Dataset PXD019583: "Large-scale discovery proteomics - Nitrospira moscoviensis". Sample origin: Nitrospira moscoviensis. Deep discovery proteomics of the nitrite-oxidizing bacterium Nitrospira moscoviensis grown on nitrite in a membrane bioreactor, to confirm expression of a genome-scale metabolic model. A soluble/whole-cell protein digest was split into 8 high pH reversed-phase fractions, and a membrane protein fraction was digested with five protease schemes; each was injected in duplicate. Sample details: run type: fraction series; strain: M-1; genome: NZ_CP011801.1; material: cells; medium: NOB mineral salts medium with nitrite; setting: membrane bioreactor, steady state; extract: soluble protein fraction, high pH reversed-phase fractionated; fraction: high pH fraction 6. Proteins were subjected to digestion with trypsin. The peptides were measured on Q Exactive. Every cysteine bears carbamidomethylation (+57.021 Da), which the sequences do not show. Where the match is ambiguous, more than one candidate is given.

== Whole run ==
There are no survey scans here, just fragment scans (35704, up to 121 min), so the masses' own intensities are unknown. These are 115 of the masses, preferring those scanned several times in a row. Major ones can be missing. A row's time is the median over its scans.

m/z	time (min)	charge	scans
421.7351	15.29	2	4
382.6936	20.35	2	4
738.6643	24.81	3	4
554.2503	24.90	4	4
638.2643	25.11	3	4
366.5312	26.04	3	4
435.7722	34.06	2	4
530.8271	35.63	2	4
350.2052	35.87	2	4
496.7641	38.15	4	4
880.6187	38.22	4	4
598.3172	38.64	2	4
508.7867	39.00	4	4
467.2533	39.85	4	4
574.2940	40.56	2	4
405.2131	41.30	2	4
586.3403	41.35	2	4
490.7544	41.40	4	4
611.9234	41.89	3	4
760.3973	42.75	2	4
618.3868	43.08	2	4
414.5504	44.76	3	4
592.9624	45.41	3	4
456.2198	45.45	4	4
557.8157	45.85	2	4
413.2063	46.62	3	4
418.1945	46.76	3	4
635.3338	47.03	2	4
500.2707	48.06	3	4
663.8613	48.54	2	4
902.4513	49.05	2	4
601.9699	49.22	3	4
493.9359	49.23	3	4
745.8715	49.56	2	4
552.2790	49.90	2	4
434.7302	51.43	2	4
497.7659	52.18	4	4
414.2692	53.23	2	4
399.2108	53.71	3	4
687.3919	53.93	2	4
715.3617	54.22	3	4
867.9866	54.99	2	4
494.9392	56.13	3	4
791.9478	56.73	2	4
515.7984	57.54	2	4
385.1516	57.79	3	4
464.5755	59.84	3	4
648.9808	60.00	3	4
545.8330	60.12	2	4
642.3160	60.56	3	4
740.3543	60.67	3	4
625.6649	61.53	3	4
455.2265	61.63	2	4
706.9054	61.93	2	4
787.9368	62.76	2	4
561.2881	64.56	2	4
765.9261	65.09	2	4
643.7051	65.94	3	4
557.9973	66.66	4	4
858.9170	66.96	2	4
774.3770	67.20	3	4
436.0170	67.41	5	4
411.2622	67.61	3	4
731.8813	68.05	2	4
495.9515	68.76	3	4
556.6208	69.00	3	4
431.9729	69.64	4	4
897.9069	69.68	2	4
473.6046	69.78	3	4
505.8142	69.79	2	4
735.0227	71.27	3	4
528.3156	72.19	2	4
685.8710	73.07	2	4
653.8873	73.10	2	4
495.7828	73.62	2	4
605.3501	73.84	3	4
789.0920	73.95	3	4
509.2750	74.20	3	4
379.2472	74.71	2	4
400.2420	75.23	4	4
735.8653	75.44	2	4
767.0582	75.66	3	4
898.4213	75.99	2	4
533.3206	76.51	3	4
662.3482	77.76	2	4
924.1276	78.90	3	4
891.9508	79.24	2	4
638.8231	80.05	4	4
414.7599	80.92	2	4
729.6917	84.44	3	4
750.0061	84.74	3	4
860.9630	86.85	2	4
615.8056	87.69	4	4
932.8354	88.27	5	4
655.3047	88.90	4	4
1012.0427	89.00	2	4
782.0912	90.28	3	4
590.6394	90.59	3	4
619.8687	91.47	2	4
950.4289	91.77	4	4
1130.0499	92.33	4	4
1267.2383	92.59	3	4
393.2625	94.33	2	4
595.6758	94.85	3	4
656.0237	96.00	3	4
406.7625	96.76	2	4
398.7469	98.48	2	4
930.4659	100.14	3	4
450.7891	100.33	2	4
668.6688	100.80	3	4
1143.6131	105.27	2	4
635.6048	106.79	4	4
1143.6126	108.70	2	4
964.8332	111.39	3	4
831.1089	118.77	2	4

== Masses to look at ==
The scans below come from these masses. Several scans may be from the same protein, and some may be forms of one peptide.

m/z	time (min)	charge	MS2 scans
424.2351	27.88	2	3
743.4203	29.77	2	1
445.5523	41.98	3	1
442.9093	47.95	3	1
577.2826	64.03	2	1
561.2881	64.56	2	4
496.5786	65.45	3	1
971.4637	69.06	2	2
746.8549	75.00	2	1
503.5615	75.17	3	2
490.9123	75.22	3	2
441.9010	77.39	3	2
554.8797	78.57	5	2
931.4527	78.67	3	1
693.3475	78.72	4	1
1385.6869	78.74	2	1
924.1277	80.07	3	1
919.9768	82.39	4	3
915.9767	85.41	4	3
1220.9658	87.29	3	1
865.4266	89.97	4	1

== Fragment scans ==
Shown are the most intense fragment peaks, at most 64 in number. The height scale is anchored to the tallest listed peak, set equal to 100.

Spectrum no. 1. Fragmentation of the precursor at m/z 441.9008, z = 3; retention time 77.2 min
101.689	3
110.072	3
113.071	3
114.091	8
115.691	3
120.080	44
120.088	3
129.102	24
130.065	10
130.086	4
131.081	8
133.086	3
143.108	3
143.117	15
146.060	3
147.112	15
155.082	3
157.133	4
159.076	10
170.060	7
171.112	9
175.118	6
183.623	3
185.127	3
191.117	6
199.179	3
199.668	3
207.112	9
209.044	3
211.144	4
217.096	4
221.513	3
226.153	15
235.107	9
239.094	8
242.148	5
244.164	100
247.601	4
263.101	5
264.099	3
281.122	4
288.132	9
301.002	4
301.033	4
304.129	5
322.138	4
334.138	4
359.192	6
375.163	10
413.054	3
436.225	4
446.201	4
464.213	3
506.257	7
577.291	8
Fragment matches:
ion	m/z
y1 +K	147.112
y2 +P	244.164
y3 +D	359.192
y4 +F	506.257
b2 +AS	159.076
b5 +FSA	464.213
b6 +I	577.291
y1-H2O	129.102
y1-NH3	130.086
y2-H2O	226.153
b3-H2O	288.132
b4-H2O	375.163
b5-H2O	446.201
a2	131.081
parent-NH3³⁺	436.225
internal IG-CO	143.117
internal AI-CO	157.133
internal IG	171.112
internal AI	185.127
internal SF-CO	207.112
internal SF-H2O	217.096
internal SF	235.107
internal AIG	242.148
internal FD	263.101
internal SFS-H2O	304.129
internal SFS	322.138
internal AFD	334.138
imm. F	120.080
ID: ASFSAIGLAFDPK
P(correct): 0.99
Source protein: Plastocyanin-like domain-containing protein (NITMOv2_3660, A0A0K2GHG0)

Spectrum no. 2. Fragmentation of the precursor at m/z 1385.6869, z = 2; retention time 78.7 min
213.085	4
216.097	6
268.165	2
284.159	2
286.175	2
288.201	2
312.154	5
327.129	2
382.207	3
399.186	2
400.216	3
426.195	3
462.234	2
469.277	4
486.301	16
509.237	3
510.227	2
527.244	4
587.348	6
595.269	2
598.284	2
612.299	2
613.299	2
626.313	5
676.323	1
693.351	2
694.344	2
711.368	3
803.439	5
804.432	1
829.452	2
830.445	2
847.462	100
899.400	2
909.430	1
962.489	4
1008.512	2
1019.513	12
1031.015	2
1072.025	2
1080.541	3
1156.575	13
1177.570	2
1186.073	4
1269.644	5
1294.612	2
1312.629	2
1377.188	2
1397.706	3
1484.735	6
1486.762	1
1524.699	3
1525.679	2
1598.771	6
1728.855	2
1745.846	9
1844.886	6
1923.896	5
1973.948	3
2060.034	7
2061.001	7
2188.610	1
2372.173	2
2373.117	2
Fragment matches:
ion	m/z
y2 +LR	288.201
y4 +PT	486.301
y5 +T	587.348
y7 +PY	847.462
y8 +D	962.489
y9 +G	1019.513
y10 +H	1156.575
y11 +I	1269.644
y12 +Q	1397.706
y13 +S	1484.735
y14 +N	1598.771
y15 +F	1745.846
y18 +SQV	2060.034
y21²⁺ +PDV	1186.073
b3 +LAT	286.175
b4 +N	400.216
b6 +PD	612.299
b7 +V	711.368
b18	1923.896
y4-NH3	469.277
y7-H2O	829.452
y7-NH3	830.445
y21-NH3²⁺	1177.570
b3-H2O	268.165
b4-H2O	382.207
b6-NH3	595.269
b7-H2O	693.351
b7-NH3	694.344
b9-NH3	909.430
b10-NH3	1008.512
parent-NH3²⁺	1377.188
internal PD	213.085
internal TN	216.097
internal PDV	312.154
internal NPD	327.129
internal PDVS	399.186
internal NPDV	426.195
internal SQVF	462.234
internal PDVSQ	527.244
internal PDVSQV	626.313
ID: LATNPDVSQVFNSQIHGDPYTPTLR
P(correct): 0.99
Source protein: Plastocyanin-like domain-containing protein (NITMOv2_3660, A0A0K2GHG0)

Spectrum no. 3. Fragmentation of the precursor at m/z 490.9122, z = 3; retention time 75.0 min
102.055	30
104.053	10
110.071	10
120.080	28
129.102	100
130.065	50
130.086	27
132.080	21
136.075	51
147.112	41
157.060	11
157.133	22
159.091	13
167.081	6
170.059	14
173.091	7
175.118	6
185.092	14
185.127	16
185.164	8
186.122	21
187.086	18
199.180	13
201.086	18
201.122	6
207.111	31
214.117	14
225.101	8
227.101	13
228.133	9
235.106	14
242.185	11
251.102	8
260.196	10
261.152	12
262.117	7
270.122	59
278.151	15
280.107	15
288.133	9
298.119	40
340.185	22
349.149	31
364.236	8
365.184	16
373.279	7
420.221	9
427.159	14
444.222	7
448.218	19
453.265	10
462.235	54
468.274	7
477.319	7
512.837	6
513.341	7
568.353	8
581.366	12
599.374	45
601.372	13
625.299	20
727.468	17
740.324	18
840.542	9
Fragment matches:
ion	m/z
y1 +K	147.112
y2 +M	278.151
y3 +S	365.184
y4 +P	462.235
y5 +Y	625.299
y6 +D	740.324
b2 +SF	235.106
b3 +N	349.149
b4 +V	448.218
y1-H2O	129.102
y1-NH3	130.086
y4-H2O	444.222
a2	207.111
a4	420.221
imm. M	104.053
imm. F	120.080
imm. Y	136.075
ID: SFNVVALDYPSMK
P(correct): 0.99
Source protein: Plastocyanin-like domain-containing protein (NITMOv2_3660, A0A0K2GHG0)

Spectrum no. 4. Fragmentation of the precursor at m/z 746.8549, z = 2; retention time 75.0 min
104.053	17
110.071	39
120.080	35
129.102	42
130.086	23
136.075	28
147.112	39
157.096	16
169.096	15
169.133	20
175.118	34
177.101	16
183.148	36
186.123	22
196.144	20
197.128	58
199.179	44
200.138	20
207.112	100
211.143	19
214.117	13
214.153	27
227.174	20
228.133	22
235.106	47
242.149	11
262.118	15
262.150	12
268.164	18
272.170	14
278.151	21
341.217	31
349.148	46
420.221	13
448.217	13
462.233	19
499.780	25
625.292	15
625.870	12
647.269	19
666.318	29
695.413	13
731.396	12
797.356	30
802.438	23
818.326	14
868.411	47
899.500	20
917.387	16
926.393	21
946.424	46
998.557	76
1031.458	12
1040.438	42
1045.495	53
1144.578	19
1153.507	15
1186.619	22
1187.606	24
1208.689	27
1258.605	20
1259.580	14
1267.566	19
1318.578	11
Compared with scan 3, this peptide measures about 21.98 Da heavier. Recurring here: scan 3's b2, b3, b4, y1, y2, y4 and y5.
Fragment matches:
ion	m/z
y1 +K	147.112
y2 +M	278.151
y4 +PS	462.233
y5 +Y	625.292
y8 +ALD[Cation:Na]	946.424
y9 +V	1045.495
y11 +NV	1258.605
b2 +SF	235.106
b3 +N	349.148
b4 +V	448.217
b7 +VAL	731.396
b8 +D[Cation:Na]	868.411
y1-H2O	129.102
y1-NH3	130.086
a2	207.112
a4	420.221
imm. M	104.053
imm. F	120.080
imm. Y	136.075
ID: SFNVVALDYPSMK + a sodium ion in place of a proton (+21.982 Da) (site open)
P(correct): 0.90
Source protein: Plastocyanin-like domain-containing protein (NITMOv2_3660, A0A0K2GHG0)

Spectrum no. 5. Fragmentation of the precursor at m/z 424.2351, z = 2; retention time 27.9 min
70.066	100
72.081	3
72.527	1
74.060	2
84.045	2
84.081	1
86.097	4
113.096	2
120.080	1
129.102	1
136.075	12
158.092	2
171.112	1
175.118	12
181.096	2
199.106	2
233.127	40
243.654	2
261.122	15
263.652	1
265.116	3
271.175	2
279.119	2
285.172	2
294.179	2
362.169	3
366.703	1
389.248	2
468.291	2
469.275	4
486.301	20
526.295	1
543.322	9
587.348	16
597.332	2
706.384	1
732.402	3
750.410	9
Fragment matches:
ion	m/z
y1 +R	175.118
y3 +TL	389.248
y4 +P	486.301
y4²⁺	243.654
y5 +T	587.348
y5²⁺	294.179
y6 +Y	750.410
b2 +PY	261.122
b3 +T	362.169
y1-NH3	158.092
y2-NH3	271.175
y4-H2O	468.291
y4-NH3	469.275
y5-H2O²⁺	285.172
y6-H2O	732.402
y6-H2O²⁺	366.703
a2	233.127
internal TP-CO	171.112
internal TP-H2O	181.096
internal TP	199.106
internal YT	265.116
imm. P	70.066
imm. T	74.060
imm. L/I	86.097
imm. Y	136.075
ID: PYTPTLR
P(correct): 0.98
Source protein: Plastocyanin-like domain-containing protein (NITMOv2_3660, A0A0K2GHG0)

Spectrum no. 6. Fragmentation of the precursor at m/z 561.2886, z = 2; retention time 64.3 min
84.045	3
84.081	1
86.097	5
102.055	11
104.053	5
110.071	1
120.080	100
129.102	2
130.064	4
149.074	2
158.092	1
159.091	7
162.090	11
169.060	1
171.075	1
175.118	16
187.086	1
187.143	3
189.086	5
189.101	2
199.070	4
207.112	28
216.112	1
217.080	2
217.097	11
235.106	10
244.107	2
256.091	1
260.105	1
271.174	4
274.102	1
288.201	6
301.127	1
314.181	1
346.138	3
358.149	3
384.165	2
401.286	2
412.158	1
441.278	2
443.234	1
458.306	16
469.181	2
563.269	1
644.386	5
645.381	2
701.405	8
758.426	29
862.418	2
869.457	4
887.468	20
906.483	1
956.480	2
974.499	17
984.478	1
Fragment matches:
ion	m/z
y1 +R	175.118
y2 +I	288.201
y3 +I	401.286
y4 +G	458.306
y5 +W	644.386
y6 +G	701.405
y7 +G	758.426
y8 +E	887.468
y9 +S	974.499
b2 +FS	235.106
y1-NH3	158.092
y2-NH3	271.174
y4-NH3	441.278
y5-NH3²⁺	314.181
y8-H2O	869.457
b2-H2O	217.097
b3-H2O	346.138
a2	207.112
internal SE-CO	189.086
internal SE-H2O	199.070
internal GW-CO	216.112
internal SE	217.080
internal GW	244.107
internal SEG-H2O	256.091
internal SEG	274.102
internal GGW	301.127
internal GGWG	358.149
imm. E-H2O	84.045
imm. L/I	86.097
imm. E	102.055
imm. F	120.080
imm. W	159.091
ID: FSEGGWGIIR
P(correct): 0.99
Source protein: Plastocyanin-like domain-containing protein (NITMOv2_3660, A0A0K2GHG0)

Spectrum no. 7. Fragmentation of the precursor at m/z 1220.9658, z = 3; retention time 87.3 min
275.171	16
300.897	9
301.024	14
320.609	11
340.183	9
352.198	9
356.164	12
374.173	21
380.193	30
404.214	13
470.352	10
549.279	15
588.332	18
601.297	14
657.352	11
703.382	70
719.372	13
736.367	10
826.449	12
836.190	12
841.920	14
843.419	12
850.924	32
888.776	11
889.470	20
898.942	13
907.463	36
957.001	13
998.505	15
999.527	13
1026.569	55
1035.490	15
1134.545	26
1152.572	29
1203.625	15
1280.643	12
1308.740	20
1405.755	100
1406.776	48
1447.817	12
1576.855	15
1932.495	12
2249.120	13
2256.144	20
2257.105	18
Fragment matches:
ion	m/z
y3 +AGK	275.171
y4 +E	404.214
y6 +AL	588.332
y10	1026.569
y14	1405.755
y14²⁺	703.382
b3 +ELM	374.173
b5 +VQ	601.297
b10	1152.572
b15²⁺	850.924
b16²⁺ +I	907.463
b17²⁺ +V	957.001
b21	2256.144
b3-H2O	356.164
b9-H2O	1035.490
b10-H2O	1134.545
b15-H2O²⁺	841.920
b16-NH3²⁺	898.942
b18-H2O²⁺	998.505
internal PIE	340.183
internal PPGQ	380.193
internal PHTVN	549.279
ID: ELMVQVHDTVPHTVNIVTAGNPPGQPIEVALEAGK
P(correct): 0.90
Source protein: Plastocyanin-like domain-containing protein (NITMOv2_3660, A0A0K2GHG0)

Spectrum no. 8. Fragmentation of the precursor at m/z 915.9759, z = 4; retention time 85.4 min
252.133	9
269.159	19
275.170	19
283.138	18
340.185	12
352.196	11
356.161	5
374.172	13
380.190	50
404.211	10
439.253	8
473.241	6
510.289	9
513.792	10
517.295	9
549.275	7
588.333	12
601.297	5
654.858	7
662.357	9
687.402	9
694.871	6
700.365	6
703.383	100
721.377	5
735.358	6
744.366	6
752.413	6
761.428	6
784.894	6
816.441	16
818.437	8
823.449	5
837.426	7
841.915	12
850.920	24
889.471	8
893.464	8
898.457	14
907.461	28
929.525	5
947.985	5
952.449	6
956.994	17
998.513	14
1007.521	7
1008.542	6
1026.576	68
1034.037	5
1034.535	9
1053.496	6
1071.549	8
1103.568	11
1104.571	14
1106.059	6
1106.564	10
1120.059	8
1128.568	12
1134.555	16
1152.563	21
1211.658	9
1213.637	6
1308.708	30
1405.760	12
Same neutral mass as scan 7, in a different charge state, but 2 min earlier. Shared peaks include that scan's b16²⁺, b17²⁺, y3, y4, y6, y10, y14 and y14²⁺.
Fragment matches:
ion	m/z
y3 +AGK	275.170
y4 +E	404.211
y5 +L	517.295
y6 +A	588.333
y7 +V	687.402
y8 +E	816.441
y9 +I	929.525
y10 +P	1026.576
y10²⁺	513.792
y12 +GQ	1211.658
y13 +P	1308.708
y13²⁺	654.858
y14 +P	1405.760
y14²⁺	703.383
b3 +ELM	374.172
b4 +V	473.241
b5 +Q	601.297
b6 +V	700.365
b7 +H	837.426
b8 +D	952.449
b9 +T	1053.496
b10 +V	1152.563
b13²⁺ +PHT	744.366
b15²⁺ +VN	850.920
b16²⁺ +I	907.461
b17²⁺ +V	956.994
b18²⁺ +T	1007.521
b20²⁺ +AG	1071.549
b21²⁺ +N	1128.568
y14-NH3²⁺	694.871
b3-H2O	356.161
b10-H2O	1134.555
b13-H2O²⁺	735.358
b14-H2O²⁺	784.894
b15-H2O²⁺	841.915
b16-H2O²⁺	898.457
b17-H2O²⁺	947.985
b18-H2O²⁺	998.513
b19-H2O²⁺	1034.037
b21-NH3²⁺	1120.059
internal PPG	252.133
internal PGQ	283.138
internal PIE	340.185
internal PPGQ	380.190
internal PIEV	439.253
internal PIEVA	510.289
internal PHTVN	549.275
internal PHTVNI	662.357
b19-H2O²⁺+i	1034.535
ID: ELMVQVHDTVPHTVNIVTAGNPPGQPIEVALEAGK
P(correct): 0.99
Source protein: Plastocyanin-like domain-containing protein (NITMOv2_3660, A0A0K2GHG0)

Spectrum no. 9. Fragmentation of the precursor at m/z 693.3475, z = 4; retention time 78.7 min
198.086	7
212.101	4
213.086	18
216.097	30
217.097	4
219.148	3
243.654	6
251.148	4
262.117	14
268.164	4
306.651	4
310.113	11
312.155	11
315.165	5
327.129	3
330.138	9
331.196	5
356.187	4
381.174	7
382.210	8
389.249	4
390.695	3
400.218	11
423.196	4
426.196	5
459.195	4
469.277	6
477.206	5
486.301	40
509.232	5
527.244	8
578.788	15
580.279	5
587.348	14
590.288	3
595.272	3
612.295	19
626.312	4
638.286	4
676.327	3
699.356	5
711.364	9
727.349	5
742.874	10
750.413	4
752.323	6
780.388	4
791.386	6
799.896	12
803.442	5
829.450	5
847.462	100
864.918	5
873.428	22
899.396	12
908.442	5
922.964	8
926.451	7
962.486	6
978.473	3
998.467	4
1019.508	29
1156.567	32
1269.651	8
Same neutral mass as scan 2, at another charge and at about the same time. Shared peaks include that scan's b7, y4, y5, y7, y8, y9, y10 and y11.
Fragment matches:
ion	m/z
y3 +TLR	389.249
y4 +P	486.301
y4²⁺	243.654
y5 +T	587.348
y6 +Y	750.413
y7 +P	847.462
y8 +D	962.486
y9 +G	1019.508
y10 +H	1156.567
y10²⁺	578.788
y11 +I	1269.651
y12²⁺ +Q	699.356
y13²⁺ +S	742.874
y14²⁺ +N	799.896
y15²⁺ +F	873.428
y16²⁺ +V	922.964
b4	400.218
b6 +PD	612.295
b7 +V	711.364
b9 +SQ	926.451
y4-NH3	469.277
y7-H2O	829.450
y14-NH3²⁺	791.386
y15-NH3²⁺	864.918
y17-NH3²⁺	978.473
b3-H2O	268.164
b4-H2O	382.210
b6-NH3	595.272
b8-H2O	780.388
b9-H2O	908.442
internal TN-H2O	198.086
internal NP	212.101
internal PD	213.086
internal TN	216.097
internal IH	251.148
internal FN	262.117
internal HGD	310.113
internal PDV	312.155
internal VSQ	315.165
internal NPD	327.129
internal NSQ	330.138
internal IHGD	423.196
internal NPDV	426.196
internal FNSQ	477.206
internal PDVSQ	527.244
internal PDVSQV	626.312
internal TN+i	217.097
ID: LATNPDVSQVFNSQIHGDPYTPTLR
P(correct): 0.99
Source protein: Plastocyanin-like domain-containing protein (NITMOv2_3660, A0A0K2GHG0)

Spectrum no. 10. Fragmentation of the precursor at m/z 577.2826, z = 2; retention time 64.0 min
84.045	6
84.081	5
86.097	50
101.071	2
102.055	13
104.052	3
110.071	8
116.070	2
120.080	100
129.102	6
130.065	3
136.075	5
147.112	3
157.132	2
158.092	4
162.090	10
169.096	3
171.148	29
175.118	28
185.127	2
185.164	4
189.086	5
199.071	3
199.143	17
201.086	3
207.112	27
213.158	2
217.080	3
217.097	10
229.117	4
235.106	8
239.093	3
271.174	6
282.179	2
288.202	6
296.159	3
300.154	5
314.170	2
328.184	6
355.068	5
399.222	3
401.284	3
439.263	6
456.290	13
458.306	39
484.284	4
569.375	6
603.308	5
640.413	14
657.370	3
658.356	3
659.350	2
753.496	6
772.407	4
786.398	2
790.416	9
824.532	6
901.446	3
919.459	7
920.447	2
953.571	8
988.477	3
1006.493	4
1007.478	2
Relative to scan 6, this peptide measures about 31.99 Da heavier. Recurring here: that scan's b2, y1, y2, y3 and y4. Moved by the same mass: that scan's y7 to 790.416, y8 to 919.459, y9 to 1006.493.
Fragment matches:
ion	m/z
y1 +R	175.118
y2 +I	288.202
y3 +I	401.284
y4 +G	458.306
y7 +GGW[Dioxidation]	790.416
y8 +E	919.459
y9 +S	1006.493
b2 +FS	235.106
y1-NH3	158.092
y2-NH3	271.174
y5-NH3	659.350
y8-H2O	901.446
y9-H2O	988.477
b2-H2O	217.097
a2	207.112
internal SE-CO	189.086
internal SE-H2O	199.071
internal SE	217.080
imm. E-H2O	84.045
imm. L/I	86.097
imm. E	102.055
imm. F	120.080
ID: FSEGGW[Dioxidation]GIIR
P(correct): 0.90
Source protein: Plastocyanin-like domain-containing protein (NITMOv2_3660, A0A0K2GHG0)

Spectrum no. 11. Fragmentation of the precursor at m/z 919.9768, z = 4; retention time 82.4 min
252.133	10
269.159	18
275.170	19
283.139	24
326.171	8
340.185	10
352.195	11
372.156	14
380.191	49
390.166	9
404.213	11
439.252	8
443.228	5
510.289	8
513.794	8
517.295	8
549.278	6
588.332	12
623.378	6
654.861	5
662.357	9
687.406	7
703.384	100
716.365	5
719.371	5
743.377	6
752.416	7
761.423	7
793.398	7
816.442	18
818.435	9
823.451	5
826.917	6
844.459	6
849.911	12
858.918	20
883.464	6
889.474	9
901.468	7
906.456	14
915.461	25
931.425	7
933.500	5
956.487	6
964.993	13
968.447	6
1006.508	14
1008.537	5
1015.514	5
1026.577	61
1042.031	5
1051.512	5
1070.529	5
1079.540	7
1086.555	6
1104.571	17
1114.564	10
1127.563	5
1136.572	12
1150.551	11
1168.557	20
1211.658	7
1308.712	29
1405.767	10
Relative to scan 7, the neutral mass is about 16.00 Da heavier. The peaks in common include scan 7's y3, y4, y6, y10, y14 and y14²⁺. Moved by the same mass, divided by the ion's charge: that scan's b3 to 390.166, b10 to 1168.557, b15²⁺ to 858.918, b16²⁺ to 915.461, b17²⁺ to 964.993.
Fragment matches:
ion	m/z
y3 +AGK	275.170
y4 +E	404.213
y5 +L	517.295
y6 +A	588.332
y7 +V	687.406
y8 +E	816.442
y10 +PI	1026.577
y10²⁺	513.794
y12 +GQ	1211.658
y13 +P	1308.712
y13²⁺	654.861
y14 +P	1405.767
y14²⁺	703.384
b3 +ELM[Oxidation]	390.166
b6 +VQV	716.365
b8 +HD	968.447
b10 +TV	1168.557
b15²⁺	858.918
b16²⁺ +I	915.461
b17²⁺ +V	964.993
b18²⁺ +T	1015.514
b20²⁺ +AG	1079.540
b21²⁺ +N	1136.572
b3-CH4SO	326.171
b3-H2O	372.156
b10-H2O	1150.551
b15-H2O²⁺	849.911
b16-H2O²⁺	906.456
b17-NH3²⁺	956.487
b18-H2O²⁺	1006.508
b19-H2O²⁺	1042.031
b21-H2O²⁺	1127.563
internal PPG	252.133
internal PGQ	283.139
internal PIE	340.185
internal PPGQ	380.191
internal PIEV	439.252
internal PIEVA	510.289
internal PHTVN	549.278
internal PIEVAL	623.378
internal PHTVNI	662.357
ID: ELM[Oxidation]VQVHDTVPHTVNIVTAGNPPGQPIEVALEAGK
P(correct): 0.99
Source protein: Plastocyanin-like domain-containing protein (NITMOv2_3660, A0A0K2GHG0)

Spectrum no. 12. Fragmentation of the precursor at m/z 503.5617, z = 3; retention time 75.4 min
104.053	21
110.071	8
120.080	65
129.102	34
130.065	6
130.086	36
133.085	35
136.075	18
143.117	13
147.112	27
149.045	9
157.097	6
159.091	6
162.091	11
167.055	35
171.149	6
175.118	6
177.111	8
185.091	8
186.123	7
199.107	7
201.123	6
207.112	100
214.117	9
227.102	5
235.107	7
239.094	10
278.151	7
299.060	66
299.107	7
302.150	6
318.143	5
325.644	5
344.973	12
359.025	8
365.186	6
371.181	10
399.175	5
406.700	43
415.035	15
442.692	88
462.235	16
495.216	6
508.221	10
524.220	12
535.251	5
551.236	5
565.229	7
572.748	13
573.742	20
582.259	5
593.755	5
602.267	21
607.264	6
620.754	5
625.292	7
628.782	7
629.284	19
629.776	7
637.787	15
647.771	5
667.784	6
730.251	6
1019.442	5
Against scan 3, this peptide measures about 37.95 Da heavier. Recurring here: scan 3's b2, y1, y2, y3, y4 and y5.
Fragment matches:
ion	m/z
y1 +K	147.112
y2 +M	278.151
y3 +S	365.186
y4 +P	462.235
y5 +Y	625.292
y11²⁺	637.787
b2 +SF	235.107
y1-H2O	129.102
y1-NH3	130.086
y11-H2O²⁺	628.782
a2	207.112
imm. M	104.053
imm. F	120.080
imm. Y	136.075
ID: SFNVVALDYPSMK with a calcium ion in place of two protons (+37.947 Da) (unlocalised)
P(correct): 0.90
Source protein: Plastocyanin-like domain-containing protein (NITMOv2_3660, A0A0K2GHG0)

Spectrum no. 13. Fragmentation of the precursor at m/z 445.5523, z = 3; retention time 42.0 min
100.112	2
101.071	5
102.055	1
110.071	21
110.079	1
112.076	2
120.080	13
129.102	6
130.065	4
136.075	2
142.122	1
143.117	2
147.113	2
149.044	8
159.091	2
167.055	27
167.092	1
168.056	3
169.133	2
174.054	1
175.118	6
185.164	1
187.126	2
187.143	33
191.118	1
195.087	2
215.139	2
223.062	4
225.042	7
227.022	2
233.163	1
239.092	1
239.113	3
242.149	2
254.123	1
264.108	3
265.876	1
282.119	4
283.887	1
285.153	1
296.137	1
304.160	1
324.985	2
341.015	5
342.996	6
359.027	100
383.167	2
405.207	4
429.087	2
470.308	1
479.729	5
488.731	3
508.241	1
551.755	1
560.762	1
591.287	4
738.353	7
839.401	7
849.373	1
Fragment matches:
ion	m/z
y1 +R	175.118
y2 +E	304.160
y3 +T	405.207
y4 +W	591.287
y5 +F	738.353
y6 +T	839.401
y7²⁺ +H	488.731
y9²⁺ +SG	560.762
b2 +TL	215.139
y7-H2O²⁺	479.729
y8-H2O²⁺	508.241
y9-H2O²⁺	551.755
a2	187.143
internal SGH-H2O	264.108
internal SGH	282.119
internal SGHT	383.167
imm. E	102.055
imm. H	110.071
imm. F	120.080
imm. W	159.091
ID: TLSGHTFWTER
P(correct): 0.99
Source protein: Plastocyanin-like domain-containing protein (NITMOv2_3660, A0A0K2GHG0)

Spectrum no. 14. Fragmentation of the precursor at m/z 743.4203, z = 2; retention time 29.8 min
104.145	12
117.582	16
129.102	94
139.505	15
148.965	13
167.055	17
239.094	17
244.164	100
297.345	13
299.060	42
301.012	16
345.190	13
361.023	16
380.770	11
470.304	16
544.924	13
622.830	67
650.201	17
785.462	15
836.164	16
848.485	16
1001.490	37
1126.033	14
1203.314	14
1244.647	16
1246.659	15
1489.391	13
Fragment matches:
ion	m/z
y2 +PK	244.164
y7	785.462
y12	1244.647
y12²⁺	622.830
y1-H2O	129.102
ID: KLPAGFSNKGEIPK
P(correct): 0.60
Source protein: Plastocyanin-like domain-containing protein (NITMOv2_3660, A0A0K2GHG0), if the peptide is right

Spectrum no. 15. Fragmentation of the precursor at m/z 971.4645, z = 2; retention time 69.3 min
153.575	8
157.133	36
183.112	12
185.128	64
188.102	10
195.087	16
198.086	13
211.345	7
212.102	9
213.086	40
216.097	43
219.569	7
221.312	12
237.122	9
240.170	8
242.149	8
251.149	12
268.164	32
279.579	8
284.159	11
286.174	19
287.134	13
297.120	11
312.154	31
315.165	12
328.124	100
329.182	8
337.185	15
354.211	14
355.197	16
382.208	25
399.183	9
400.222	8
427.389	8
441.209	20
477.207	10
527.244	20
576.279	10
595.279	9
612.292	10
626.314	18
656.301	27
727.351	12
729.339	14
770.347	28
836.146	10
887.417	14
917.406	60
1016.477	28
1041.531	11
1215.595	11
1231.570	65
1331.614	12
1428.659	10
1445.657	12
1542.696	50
Relative to scan 2, this peptide measures about 828.44 Da lighter. Shared peaks include scan 2's b3, b4 and b6. Moved by the same mass: that scan's y10 to 328.124 (y3 here), y11 to 441.209 (y4 here), y13 to 656.301 (y6 here), y15 to 917.406 (y8 here), y18 to 1231.570 (y11 here).
Fragment matches:
ion	m/z
y3 +HGD	328.124
y4 +I	441.209
y6 +SQ	656.301
y7 +N	770.347
y8 +F	917.406
y9 +V	1016.477
y11 +SQ	1231.570
y13 +DV	1445.657
y14 +P	1542.696
b2 +LA	185.128
b3 +T	286.174
b4 +N	400.222
b6 +PD	612.292
y13-NH3	1428.659
b3-H2O	268.164
b4-H2O	382.208
b6-NH3	595.279
a2	157.133
internal TN-CO	188.102
internal HG	195.087
internal TN-H2O	198.086
internal NP	212.102
internal PD	213.086
internal TN	216.097
internal QI	242.149
internal IH	251.149
internal ATN	287.134
internal PDV	312.154
internal VSQ	315.165
internal SQI	329.182
internal PDVS	399.183
internal FNSQ	477.207
internal PDVSQ	527.244
internal PDVSQV	626.314
ID: LATNPDVSQVFNSQIHGD
P(correct): 0.99
Source protein: Plastocyanin-like domain-containing protein (NITMOv2_3660, A0A0K2GHG0)

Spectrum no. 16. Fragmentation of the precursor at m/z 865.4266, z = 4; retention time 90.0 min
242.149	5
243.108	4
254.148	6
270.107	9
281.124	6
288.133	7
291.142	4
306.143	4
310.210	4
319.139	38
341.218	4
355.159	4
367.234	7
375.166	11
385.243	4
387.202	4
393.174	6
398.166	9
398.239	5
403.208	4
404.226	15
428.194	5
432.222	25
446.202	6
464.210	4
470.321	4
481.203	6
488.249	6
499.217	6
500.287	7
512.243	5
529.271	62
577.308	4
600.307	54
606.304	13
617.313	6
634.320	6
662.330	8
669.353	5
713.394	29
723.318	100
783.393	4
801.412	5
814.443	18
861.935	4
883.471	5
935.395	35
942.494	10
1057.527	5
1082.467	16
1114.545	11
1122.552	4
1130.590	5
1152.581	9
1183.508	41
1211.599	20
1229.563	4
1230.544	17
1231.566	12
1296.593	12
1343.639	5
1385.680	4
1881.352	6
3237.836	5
Fragment matches:
ion	m/z
y4	432.222
y5 +P	529.271
y6 +A	600.307
y7 +I	713.394
y8 +T	814.443
y9 +Q	942.494
y10 +D	1057.527
y11 +G	1114.545
y12 +P	1211.599
y12²⁺	606.304
b3 +ASF	306.143
b4 +S	393.174
b5 +A	464.210
b6 +I	577.308
b7 +G	634.320
y5-NH3	512.243
b3-H2O	288.133
b4-H2O	375.166
b5-H2O	446.202
internal AIG	242.149
internal GAN	243.108
internal PGD	270.107
internal PGAE	355.159
internal PGDQ	398.166
internal FDPK	488.249
internal PGDQT	499.217
ID: ASFSAIGLAFDPKDSLGANVGNNPGDQTIAPGAER picked at isotope +1
P(correct): 0.80
Source protein: Plastocyanin-like domain-containing protein (NITMOv2_3660, A0A0K2GHG0), if the peptide is right

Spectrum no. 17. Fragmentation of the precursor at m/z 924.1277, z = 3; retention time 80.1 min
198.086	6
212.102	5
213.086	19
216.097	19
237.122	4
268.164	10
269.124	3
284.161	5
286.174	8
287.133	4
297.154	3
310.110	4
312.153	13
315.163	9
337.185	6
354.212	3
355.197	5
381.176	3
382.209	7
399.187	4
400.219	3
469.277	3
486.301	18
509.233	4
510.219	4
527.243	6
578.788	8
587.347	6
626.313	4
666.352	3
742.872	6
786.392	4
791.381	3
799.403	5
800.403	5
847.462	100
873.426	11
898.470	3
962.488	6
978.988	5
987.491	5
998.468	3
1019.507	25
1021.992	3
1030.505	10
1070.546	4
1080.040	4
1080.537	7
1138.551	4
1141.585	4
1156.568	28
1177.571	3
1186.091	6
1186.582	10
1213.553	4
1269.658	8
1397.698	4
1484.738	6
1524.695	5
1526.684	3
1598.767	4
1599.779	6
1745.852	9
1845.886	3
The same neutral mass as scan 9, in a different charge state. The peaks in common include that scan's y7, y8, y9, y10, y10²⁺, y11, y13²⁺ and y15²⁺.
Fragment matches:
ion	m/z
y4	486.301
y5 +T	587.347
y7 +PY	847.462
y8 +D	962.488
y9 +G	1019.507
y10 +H	1156.568
y10²⁺	578.788
y11 +I	1269.658
y12 +Q	1397.698
y13 +S	1484.738
y13²⁺	742.872
y14 +N	1598.767
y15 +F	1745.852
y15²⁺	873.426
y18²⁺ +SQV	1030.505
y19²⁺ +V	1080.040
y21²⁺ +PD	1186.091
b3 +LAT	286.174
b4 +N	400.219
y4-NH3	469.277
y10-H2O	1138.551
y14-NH3²⁺	791.381
y18-NH3²⁺	1021.992
y21-NH3²⁺	1177.571
b3-H2O	268.164
b4-H2O	382.209
internal TN-H2O	198.086
internal NP	212.102
internal PD	213.086
internal TN	216.097
internal ATN-H2O	269.124
internal ATN	287.133
internal VSQ-H2O	297.154
internal HGD	310.110
internal PDV	312.153
internal VSQ	315.163
internal PDVS	399.187
internal PDVSQ	527.243
internal PDVSQV	626.313
y19²⁺+i	1080.537
y14+i	1599.779
ID: LATNPDVSQVFNSQIHGDPYTPTLR
P(correct): 0.99
Source protein: Plastocyanin-like domain-containing protein (NITMOv2_3660, A0A0K2GHG0)

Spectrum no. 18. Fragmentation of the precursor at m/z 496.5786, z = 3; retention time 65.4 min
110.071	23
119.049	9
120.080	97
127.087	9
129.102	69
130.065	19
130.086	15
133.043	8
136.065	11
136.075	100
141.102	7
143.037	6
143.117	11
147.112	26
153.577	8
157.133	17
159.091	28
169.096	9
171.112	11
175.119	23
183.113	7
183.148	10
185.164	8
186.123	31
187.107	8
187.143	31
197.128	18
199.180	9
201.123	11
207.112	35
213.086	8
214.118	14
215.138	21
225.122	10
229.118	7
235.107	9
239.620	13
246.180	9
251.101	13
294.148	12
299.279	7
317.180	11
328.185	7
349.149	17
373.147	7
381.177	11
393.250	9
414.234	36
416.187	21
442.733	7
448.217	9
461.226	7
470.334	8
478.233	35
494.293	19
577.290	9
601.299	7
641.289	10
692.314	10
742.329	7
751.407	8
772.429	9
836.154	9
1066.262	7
Fragment matches:
ion	m/z
y1 +K	147.112
y2 +M[Oxidation]	294.148
y3 +S	381.177
y4 +P	478.233
y4²⁺	239.620
y5 +Y	641.289
b2 +SF	235.107
b3 +N	349.149
b4 +V	448.217
y1-H2O	129.102
y1-NH3	130.086
y3-CH4SO	317.180
y4-CH4SO	414.234
b6-NH3	601.299
a2	207.112
imm. F	120.080
imm. Y	136.075
ID: SFNVVALDYPSM[Oxidation]K picked at isotope +1
P(correct): 0.99
Source protein: Plastocyanin-like domain-containing protein (NITMOv2_3660, A0A0K2GHG0)

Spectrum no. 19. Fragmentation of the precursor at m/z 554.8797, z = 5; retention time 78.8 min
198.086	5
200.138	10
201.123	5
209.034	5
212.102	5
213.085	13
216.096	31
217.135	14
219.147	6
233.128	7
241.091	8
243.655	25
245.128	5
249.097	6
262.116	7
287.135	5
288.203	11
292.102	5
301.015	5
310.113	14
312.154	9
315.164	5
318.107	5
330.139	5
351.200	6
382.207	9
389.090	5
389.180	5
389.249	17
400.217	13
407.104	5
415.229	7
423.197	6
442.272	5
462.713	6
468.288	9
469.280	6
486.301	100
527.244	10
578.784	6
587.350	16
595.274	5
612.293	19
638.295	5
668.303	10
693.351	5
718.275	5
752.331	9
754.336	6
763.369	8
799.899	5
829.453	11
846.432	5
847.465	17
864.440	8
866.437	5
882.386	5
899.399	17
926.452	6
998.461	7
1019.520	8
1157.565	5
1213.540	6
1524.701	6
Same neutral mass as scan 17, in a different charge state. The peaks in common include scan 17's b4, y4, y5, y7, y9 and y10²⁺.
Fragment matches:
ion	m/z
y2 +LR	288.203
y3 +T	389.249
y4 +P	486.301
y4²⁺	243.655
y5 +T	587.350
y7 +PY	847.465
y9 +GD	1019.520
y10²⁺ +H	578.784
y14²⁺	799.899
b4	400.217
b6 +PD	612.293
b9 +VSQ	926.452
y4-H2O	468.288
y4-NH3	469.280
y7-H2O	829.453
y7-H2O²⁺	415.229
b4-H2O	382.207
b6-NH3	595.274
b7-H2O	693.351
internal TN-H2O	198.086
internal NP	212.102
internal PD	213.085
internal TN	216.096
internal FN	262.116
internal ATN	287.135
internal HGD	310.113
internal PDV	312.154
internal VSQ	315.164
internal NSQ	330.139
internal IHGD	423.197
internal PDVSQ	527.244
ID: LATNPDVSQVFNSQIHGDPYTPTLR
P(correct): 0.90
Source protein: Plastocyanin-like domain-containing protein (NITMOv2_3660, A0A0K2GHG0)

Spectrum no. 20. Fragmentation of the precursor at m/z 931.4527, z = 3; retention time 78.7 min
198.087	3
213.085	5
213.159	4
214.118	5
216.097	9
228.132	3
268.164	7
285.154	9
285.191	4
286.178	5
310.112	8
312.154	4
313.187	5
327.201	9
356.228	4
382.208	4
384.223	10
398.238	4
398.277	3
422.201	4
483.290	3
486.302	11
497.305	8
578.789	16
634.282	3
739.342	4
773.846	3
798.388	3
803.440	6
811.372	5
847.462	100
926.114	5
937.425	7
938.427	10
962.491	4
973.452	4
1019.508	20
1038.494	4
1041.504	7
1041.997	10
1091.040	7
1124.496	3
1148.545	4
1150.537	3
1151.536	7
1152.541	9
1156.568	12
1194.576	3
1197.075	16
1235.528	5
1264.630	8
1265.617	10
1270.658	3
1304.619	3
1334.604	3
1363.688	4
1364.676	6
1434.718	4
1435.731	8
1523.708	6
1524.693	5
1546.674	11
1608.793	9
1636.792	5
Fragment matches: none made
ID: none found

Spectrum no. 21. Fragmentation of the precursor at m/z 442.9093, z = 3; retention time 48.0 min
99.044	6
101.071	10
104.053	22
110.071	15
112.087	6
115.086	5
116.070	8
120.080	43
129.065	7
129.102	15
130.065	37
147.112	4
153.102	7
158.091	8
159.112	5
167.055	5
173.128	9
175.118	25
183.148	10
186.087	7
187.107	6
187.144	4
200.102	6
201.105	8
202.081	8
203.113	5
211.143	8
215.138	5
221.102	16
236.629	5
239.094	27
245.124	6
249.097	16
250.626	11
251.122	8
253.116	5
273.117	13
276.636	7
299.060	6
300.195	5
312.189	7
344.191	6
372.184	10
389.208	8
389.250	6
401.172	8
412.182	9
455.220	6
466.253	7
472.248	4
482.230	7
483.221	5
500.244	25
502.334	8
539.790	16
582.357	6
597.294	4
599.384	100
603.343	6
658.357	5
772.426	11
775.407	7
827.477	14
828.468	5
Fragment matches:
ion	m/z
y1 +R	175.118
y3 +TL	389.250
y4 +L	502.334
y5 +P	599.384
y5²⁺	300.195
y7 +PM	827.477
b2 +VS	187.107
b5 +GGA	372.184
b6 +Q	500.244
b7 +P	597.294
y1-NH3	158.091
y5-NH3	582.357
b6-H2O	482.230
b6-NH3	483.221
a2	159.112
a5	344.191
a6	472.248
internal GGA	186.087
internal SGG	202.081
internal SGGA	273.117
internal PLT	312.189
imm. Q	101.071
imm. M	104.053
imm. R-NH3	112.087
ID: VSGGAQPMPLTLR
P(correct): 0.99
Source protein: Plastocyanin-like domain-containing protein (NITMOv2_3660, A0A0K2GHG0)

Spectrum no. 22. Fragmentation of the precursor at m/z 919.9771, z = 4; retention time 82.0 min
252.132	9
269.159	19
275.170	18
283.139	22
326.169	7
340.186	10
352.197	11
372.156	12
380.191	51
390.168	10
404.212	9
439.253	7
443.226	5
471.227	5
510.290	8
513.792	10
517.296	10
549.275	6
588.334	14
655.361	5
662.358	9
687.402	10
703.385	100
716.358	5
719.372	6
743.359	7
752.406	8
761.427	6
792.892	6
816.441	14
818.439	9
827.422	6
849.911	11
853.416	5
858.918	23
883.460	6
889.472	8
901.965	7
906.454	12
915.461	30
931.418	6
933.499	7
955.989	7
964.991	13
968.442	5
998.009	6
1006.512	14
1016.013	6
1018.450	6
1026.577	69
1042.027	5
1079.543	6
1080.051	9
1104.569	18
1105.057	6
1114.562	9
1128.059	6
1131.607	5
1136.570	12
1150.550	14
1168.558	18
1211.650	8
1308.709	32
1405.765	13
The same precursor as scan 11 and at about the same time. The peaks in common include scan 11's y7, y8, y10, y10²⁺, y12, y13, y14 and y14²⁺.
Fragment matches:
ion	m/z
y3 +AGK	275.170
y4 +E	404.212
y5 +L	517.296
y6 +A	588.334
y7 +V	687.402
y8 +E	816.441
y10 +PI	1026.577
y10²⁺	513.792
y12 +GQ	1211.650
y13 +P	1308.709
y14 +P	1405.765
y14²⁺	703.385
b3 +ELM[Oxidation]	390.168
b6 +VQV	716.358
b7 +H	853.416
b8 +D	968.442
b10 +TV	1168.558
b15²⁺	858.918
b16²⁺ +I	915.461
b17²⁺ +V	964.991
b20²⁺ +TAG	1079.543
b21²⁺ +N	1136.570
b3-CH4SO	326.169
b3-H2O	372.156
b4-H2O	471.227
b10-CH4SO	1104.569
b10-H2O	1150.550
b13-H2O²⁺	743.359
b14-H2O²⁺	792.892
b15-H2O²⁺	849.911
b16-H2O²⁺	906.454
b17-H2O²⁺	955.989
b18-H2O²⁺	1006.512
b19-H2O²⁺	1042.027
b21-NH3²⁺	1128.059
internal PPG	252.132
internal PGQ	283.139
internal PIE	340.186
internal PPGQ	380.191
internal PIEV	439.253
internal PIEVA	510.290
internal PHTVN	549.275
internal PHTVNI	662.358
b20²⁺+i	1080.051
ID: ELM[Oxidation]VQVHDTVPHTVNIVTAGNPPGQPIEVALEAGK
P(correct): 0.99
Source protein: Plastocyanin-like domain-containing protein (NITMOv2_3660, A0A0K2GHG0)

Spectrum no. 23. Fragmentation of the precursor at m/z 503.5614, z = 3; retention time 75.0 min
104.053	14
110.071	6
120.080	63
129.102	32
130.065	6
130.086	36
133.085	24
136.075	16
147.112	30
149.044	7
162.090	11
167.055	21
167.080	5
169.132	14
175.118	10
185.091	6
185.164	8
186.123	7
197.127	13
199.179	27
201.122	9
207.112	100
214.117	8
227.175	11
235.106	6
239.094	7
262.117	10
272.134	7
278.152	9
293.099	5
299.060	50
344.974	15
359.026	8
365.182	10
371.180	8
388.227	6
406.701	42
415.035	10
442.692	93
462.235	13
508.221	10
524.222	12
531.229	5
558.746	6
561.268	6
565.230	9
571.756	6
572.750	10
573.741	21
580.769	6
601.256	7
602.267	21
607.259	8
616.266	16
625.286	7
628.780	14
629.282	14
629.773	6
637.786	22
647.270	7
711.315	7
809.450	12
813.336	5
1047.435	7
Same precursor as scan 12 and at about the same time. Recurring here: scan 12's b2, y1, y2, y3, y4, y5 and y11²⁺.
Fragment matches:
ion	m/z
y1 +K	147.112
y2 +M	278.152
y3 +S	365.182
y4 +P	462.235
y5 +Y	625.286
y9²⁺	531.229
y10²⁺ +V	580.769
y11²⁺ +N	637.786
y12²⁺ +F	711.315
b2 +SF	235.106
b9	1047.435
y1-H2O	129.102
y1-NH3	130.086
y10-H2O²⁺	571.756
y11-H2O²⁺	628.780
y11-NH3²⁺	629.282
a2	207.112
imm. M	104.053
imm. F	120.080
imm. Y	136.075
ID: SFNVVALDYPSMK with a calcium ion in place of two protons (+37.947 Da) (unlocalised)
P(correct): 0.90
Source protein: Plastocyanin-like domain-containing protein (NITMOv2_3660, A0A0K2GHG0)

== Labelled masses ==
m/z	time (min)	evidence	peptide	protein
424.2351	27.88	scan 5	PYTPTLR	Plastocyanin-like domain-containing protein (A0A0K2GHG0)
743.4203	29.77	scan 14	KLPAGFSNKGEIPK (uncertain)	Plastocyanin-like domain-containing protein (A0A0K2GHG0), if the peptide is right
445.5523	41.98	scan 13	TLSGHTFWTER	Plastocyanin-like domain-containing protein (A0A0K2GHG0)
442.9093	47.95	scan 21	VSGGAQPMPLTLR	Plastocyanin-like domain-containing protein (A0A0K2GHG0)
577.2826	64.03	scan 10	FSEGGW[Dioxidation]GIIR	Plastocyanin-like domain-containing protein (A0A0K2GHG0)
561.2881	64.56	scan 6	FSEGGWGIIR	Plastocyanin-like domain-containing protein (A0A0K2GHG0)
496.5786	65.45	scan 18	SFNVVALDYPSM[Oxidation]K picked at isotope +1	Plastocyanin-like domain-containing protein (A0A0K2GHG0)
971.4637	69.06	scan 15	LATNPDVSQVFNSQIHGD	Plastocyanin-like domain-containing protein (A0A0K2GHG0)
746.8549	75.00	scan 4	SFNVVALDYPSMK and a sodium ion in place of a proton (+21.982 Da), position not fixed by the fragments	Plastocyanin-like domain-containing protein (A0A0K2GHG0)
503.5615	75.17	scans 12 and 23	SFNVVALDYPSMK + a calcium ion in place of two protons (+37.947 Da) (site open)	Plastocyanin-like domain-containing protein (A0A0K2GHG0)
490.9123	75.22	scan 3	SFNVVALDYPSMK	Plastocyanin-like domain-containing protein (A0A0K2GHG0)
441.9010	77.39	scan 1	ASFSAIGLAFDPK	Plastocyanin-like domain-containing protein (A0A0K2GHG0)
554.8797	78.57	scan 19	LATNPDVSQVFNSQIHGDPYTPTLR	Plastocyanin-like domain-containing protein (A0A0K2GHG0)
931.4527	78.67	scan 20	unknown	-
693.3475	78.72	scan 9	LATNPDVSQVFNSQIHGDPYTPTLR	Plastocyanin-like domain-containing protein (A0A0K2GHG0)
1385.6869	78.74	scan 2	LATNPDVSQVFNSQIHGDPYTPTLR	Plastocyanin-like domain-containing protein (A0A0K2GHG0)
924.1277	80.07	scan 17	LATNPDVSQVFNSQIHGDPYTPTLR	Plastocyanin-like domain-containing protein (A0A0K2GHG0)
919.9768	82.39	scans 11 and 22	ELM[Oxidation]VQVHDTVPHTVNIVTAGNPPGQPIEVALEAGK	Plastocyanin-like domain-containing protein (A0A0K2GHG0)
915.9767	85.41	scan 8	ELMVQVHDTVPHTVNIVTAGNPPGQPIEVALEAGK	Plastocyanin-like domain-containing protein (A0A0K2GHG0)
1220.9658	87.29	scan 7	ELMVQVHDTVPHTVNIVTAGNPPGQPIEVALEAGK	Plastocyanin-like domain-containing protein (A0A0K2GHG0)
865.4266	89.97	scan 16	ASFSAIGLAFDPKDSLGANVGNNPGDQTIAPGAER picked at isotope +1 (uncertain)	Plastocyanin-like domain-containing protein (A0A0K2GHG0), if the peptide is right

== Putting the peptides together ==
- Scans 1, 2, 3, 4, 5, 6, 7, 8, 9, 10, 11, 12, 13, 15, 17, 18, 19, 21, 22 and 23: 9 peptides of Plastocyanin-like domain-containing protein (NITMOv2_3660, A0A0K2GHG0). These scans cover residues 1006-1040, 1080-1104, 1127-1137, 1183-1192, 1229-1241, 1277-1289 and 1309-1321 of its 1614 residues. Scans 14 and 16 may belong here too.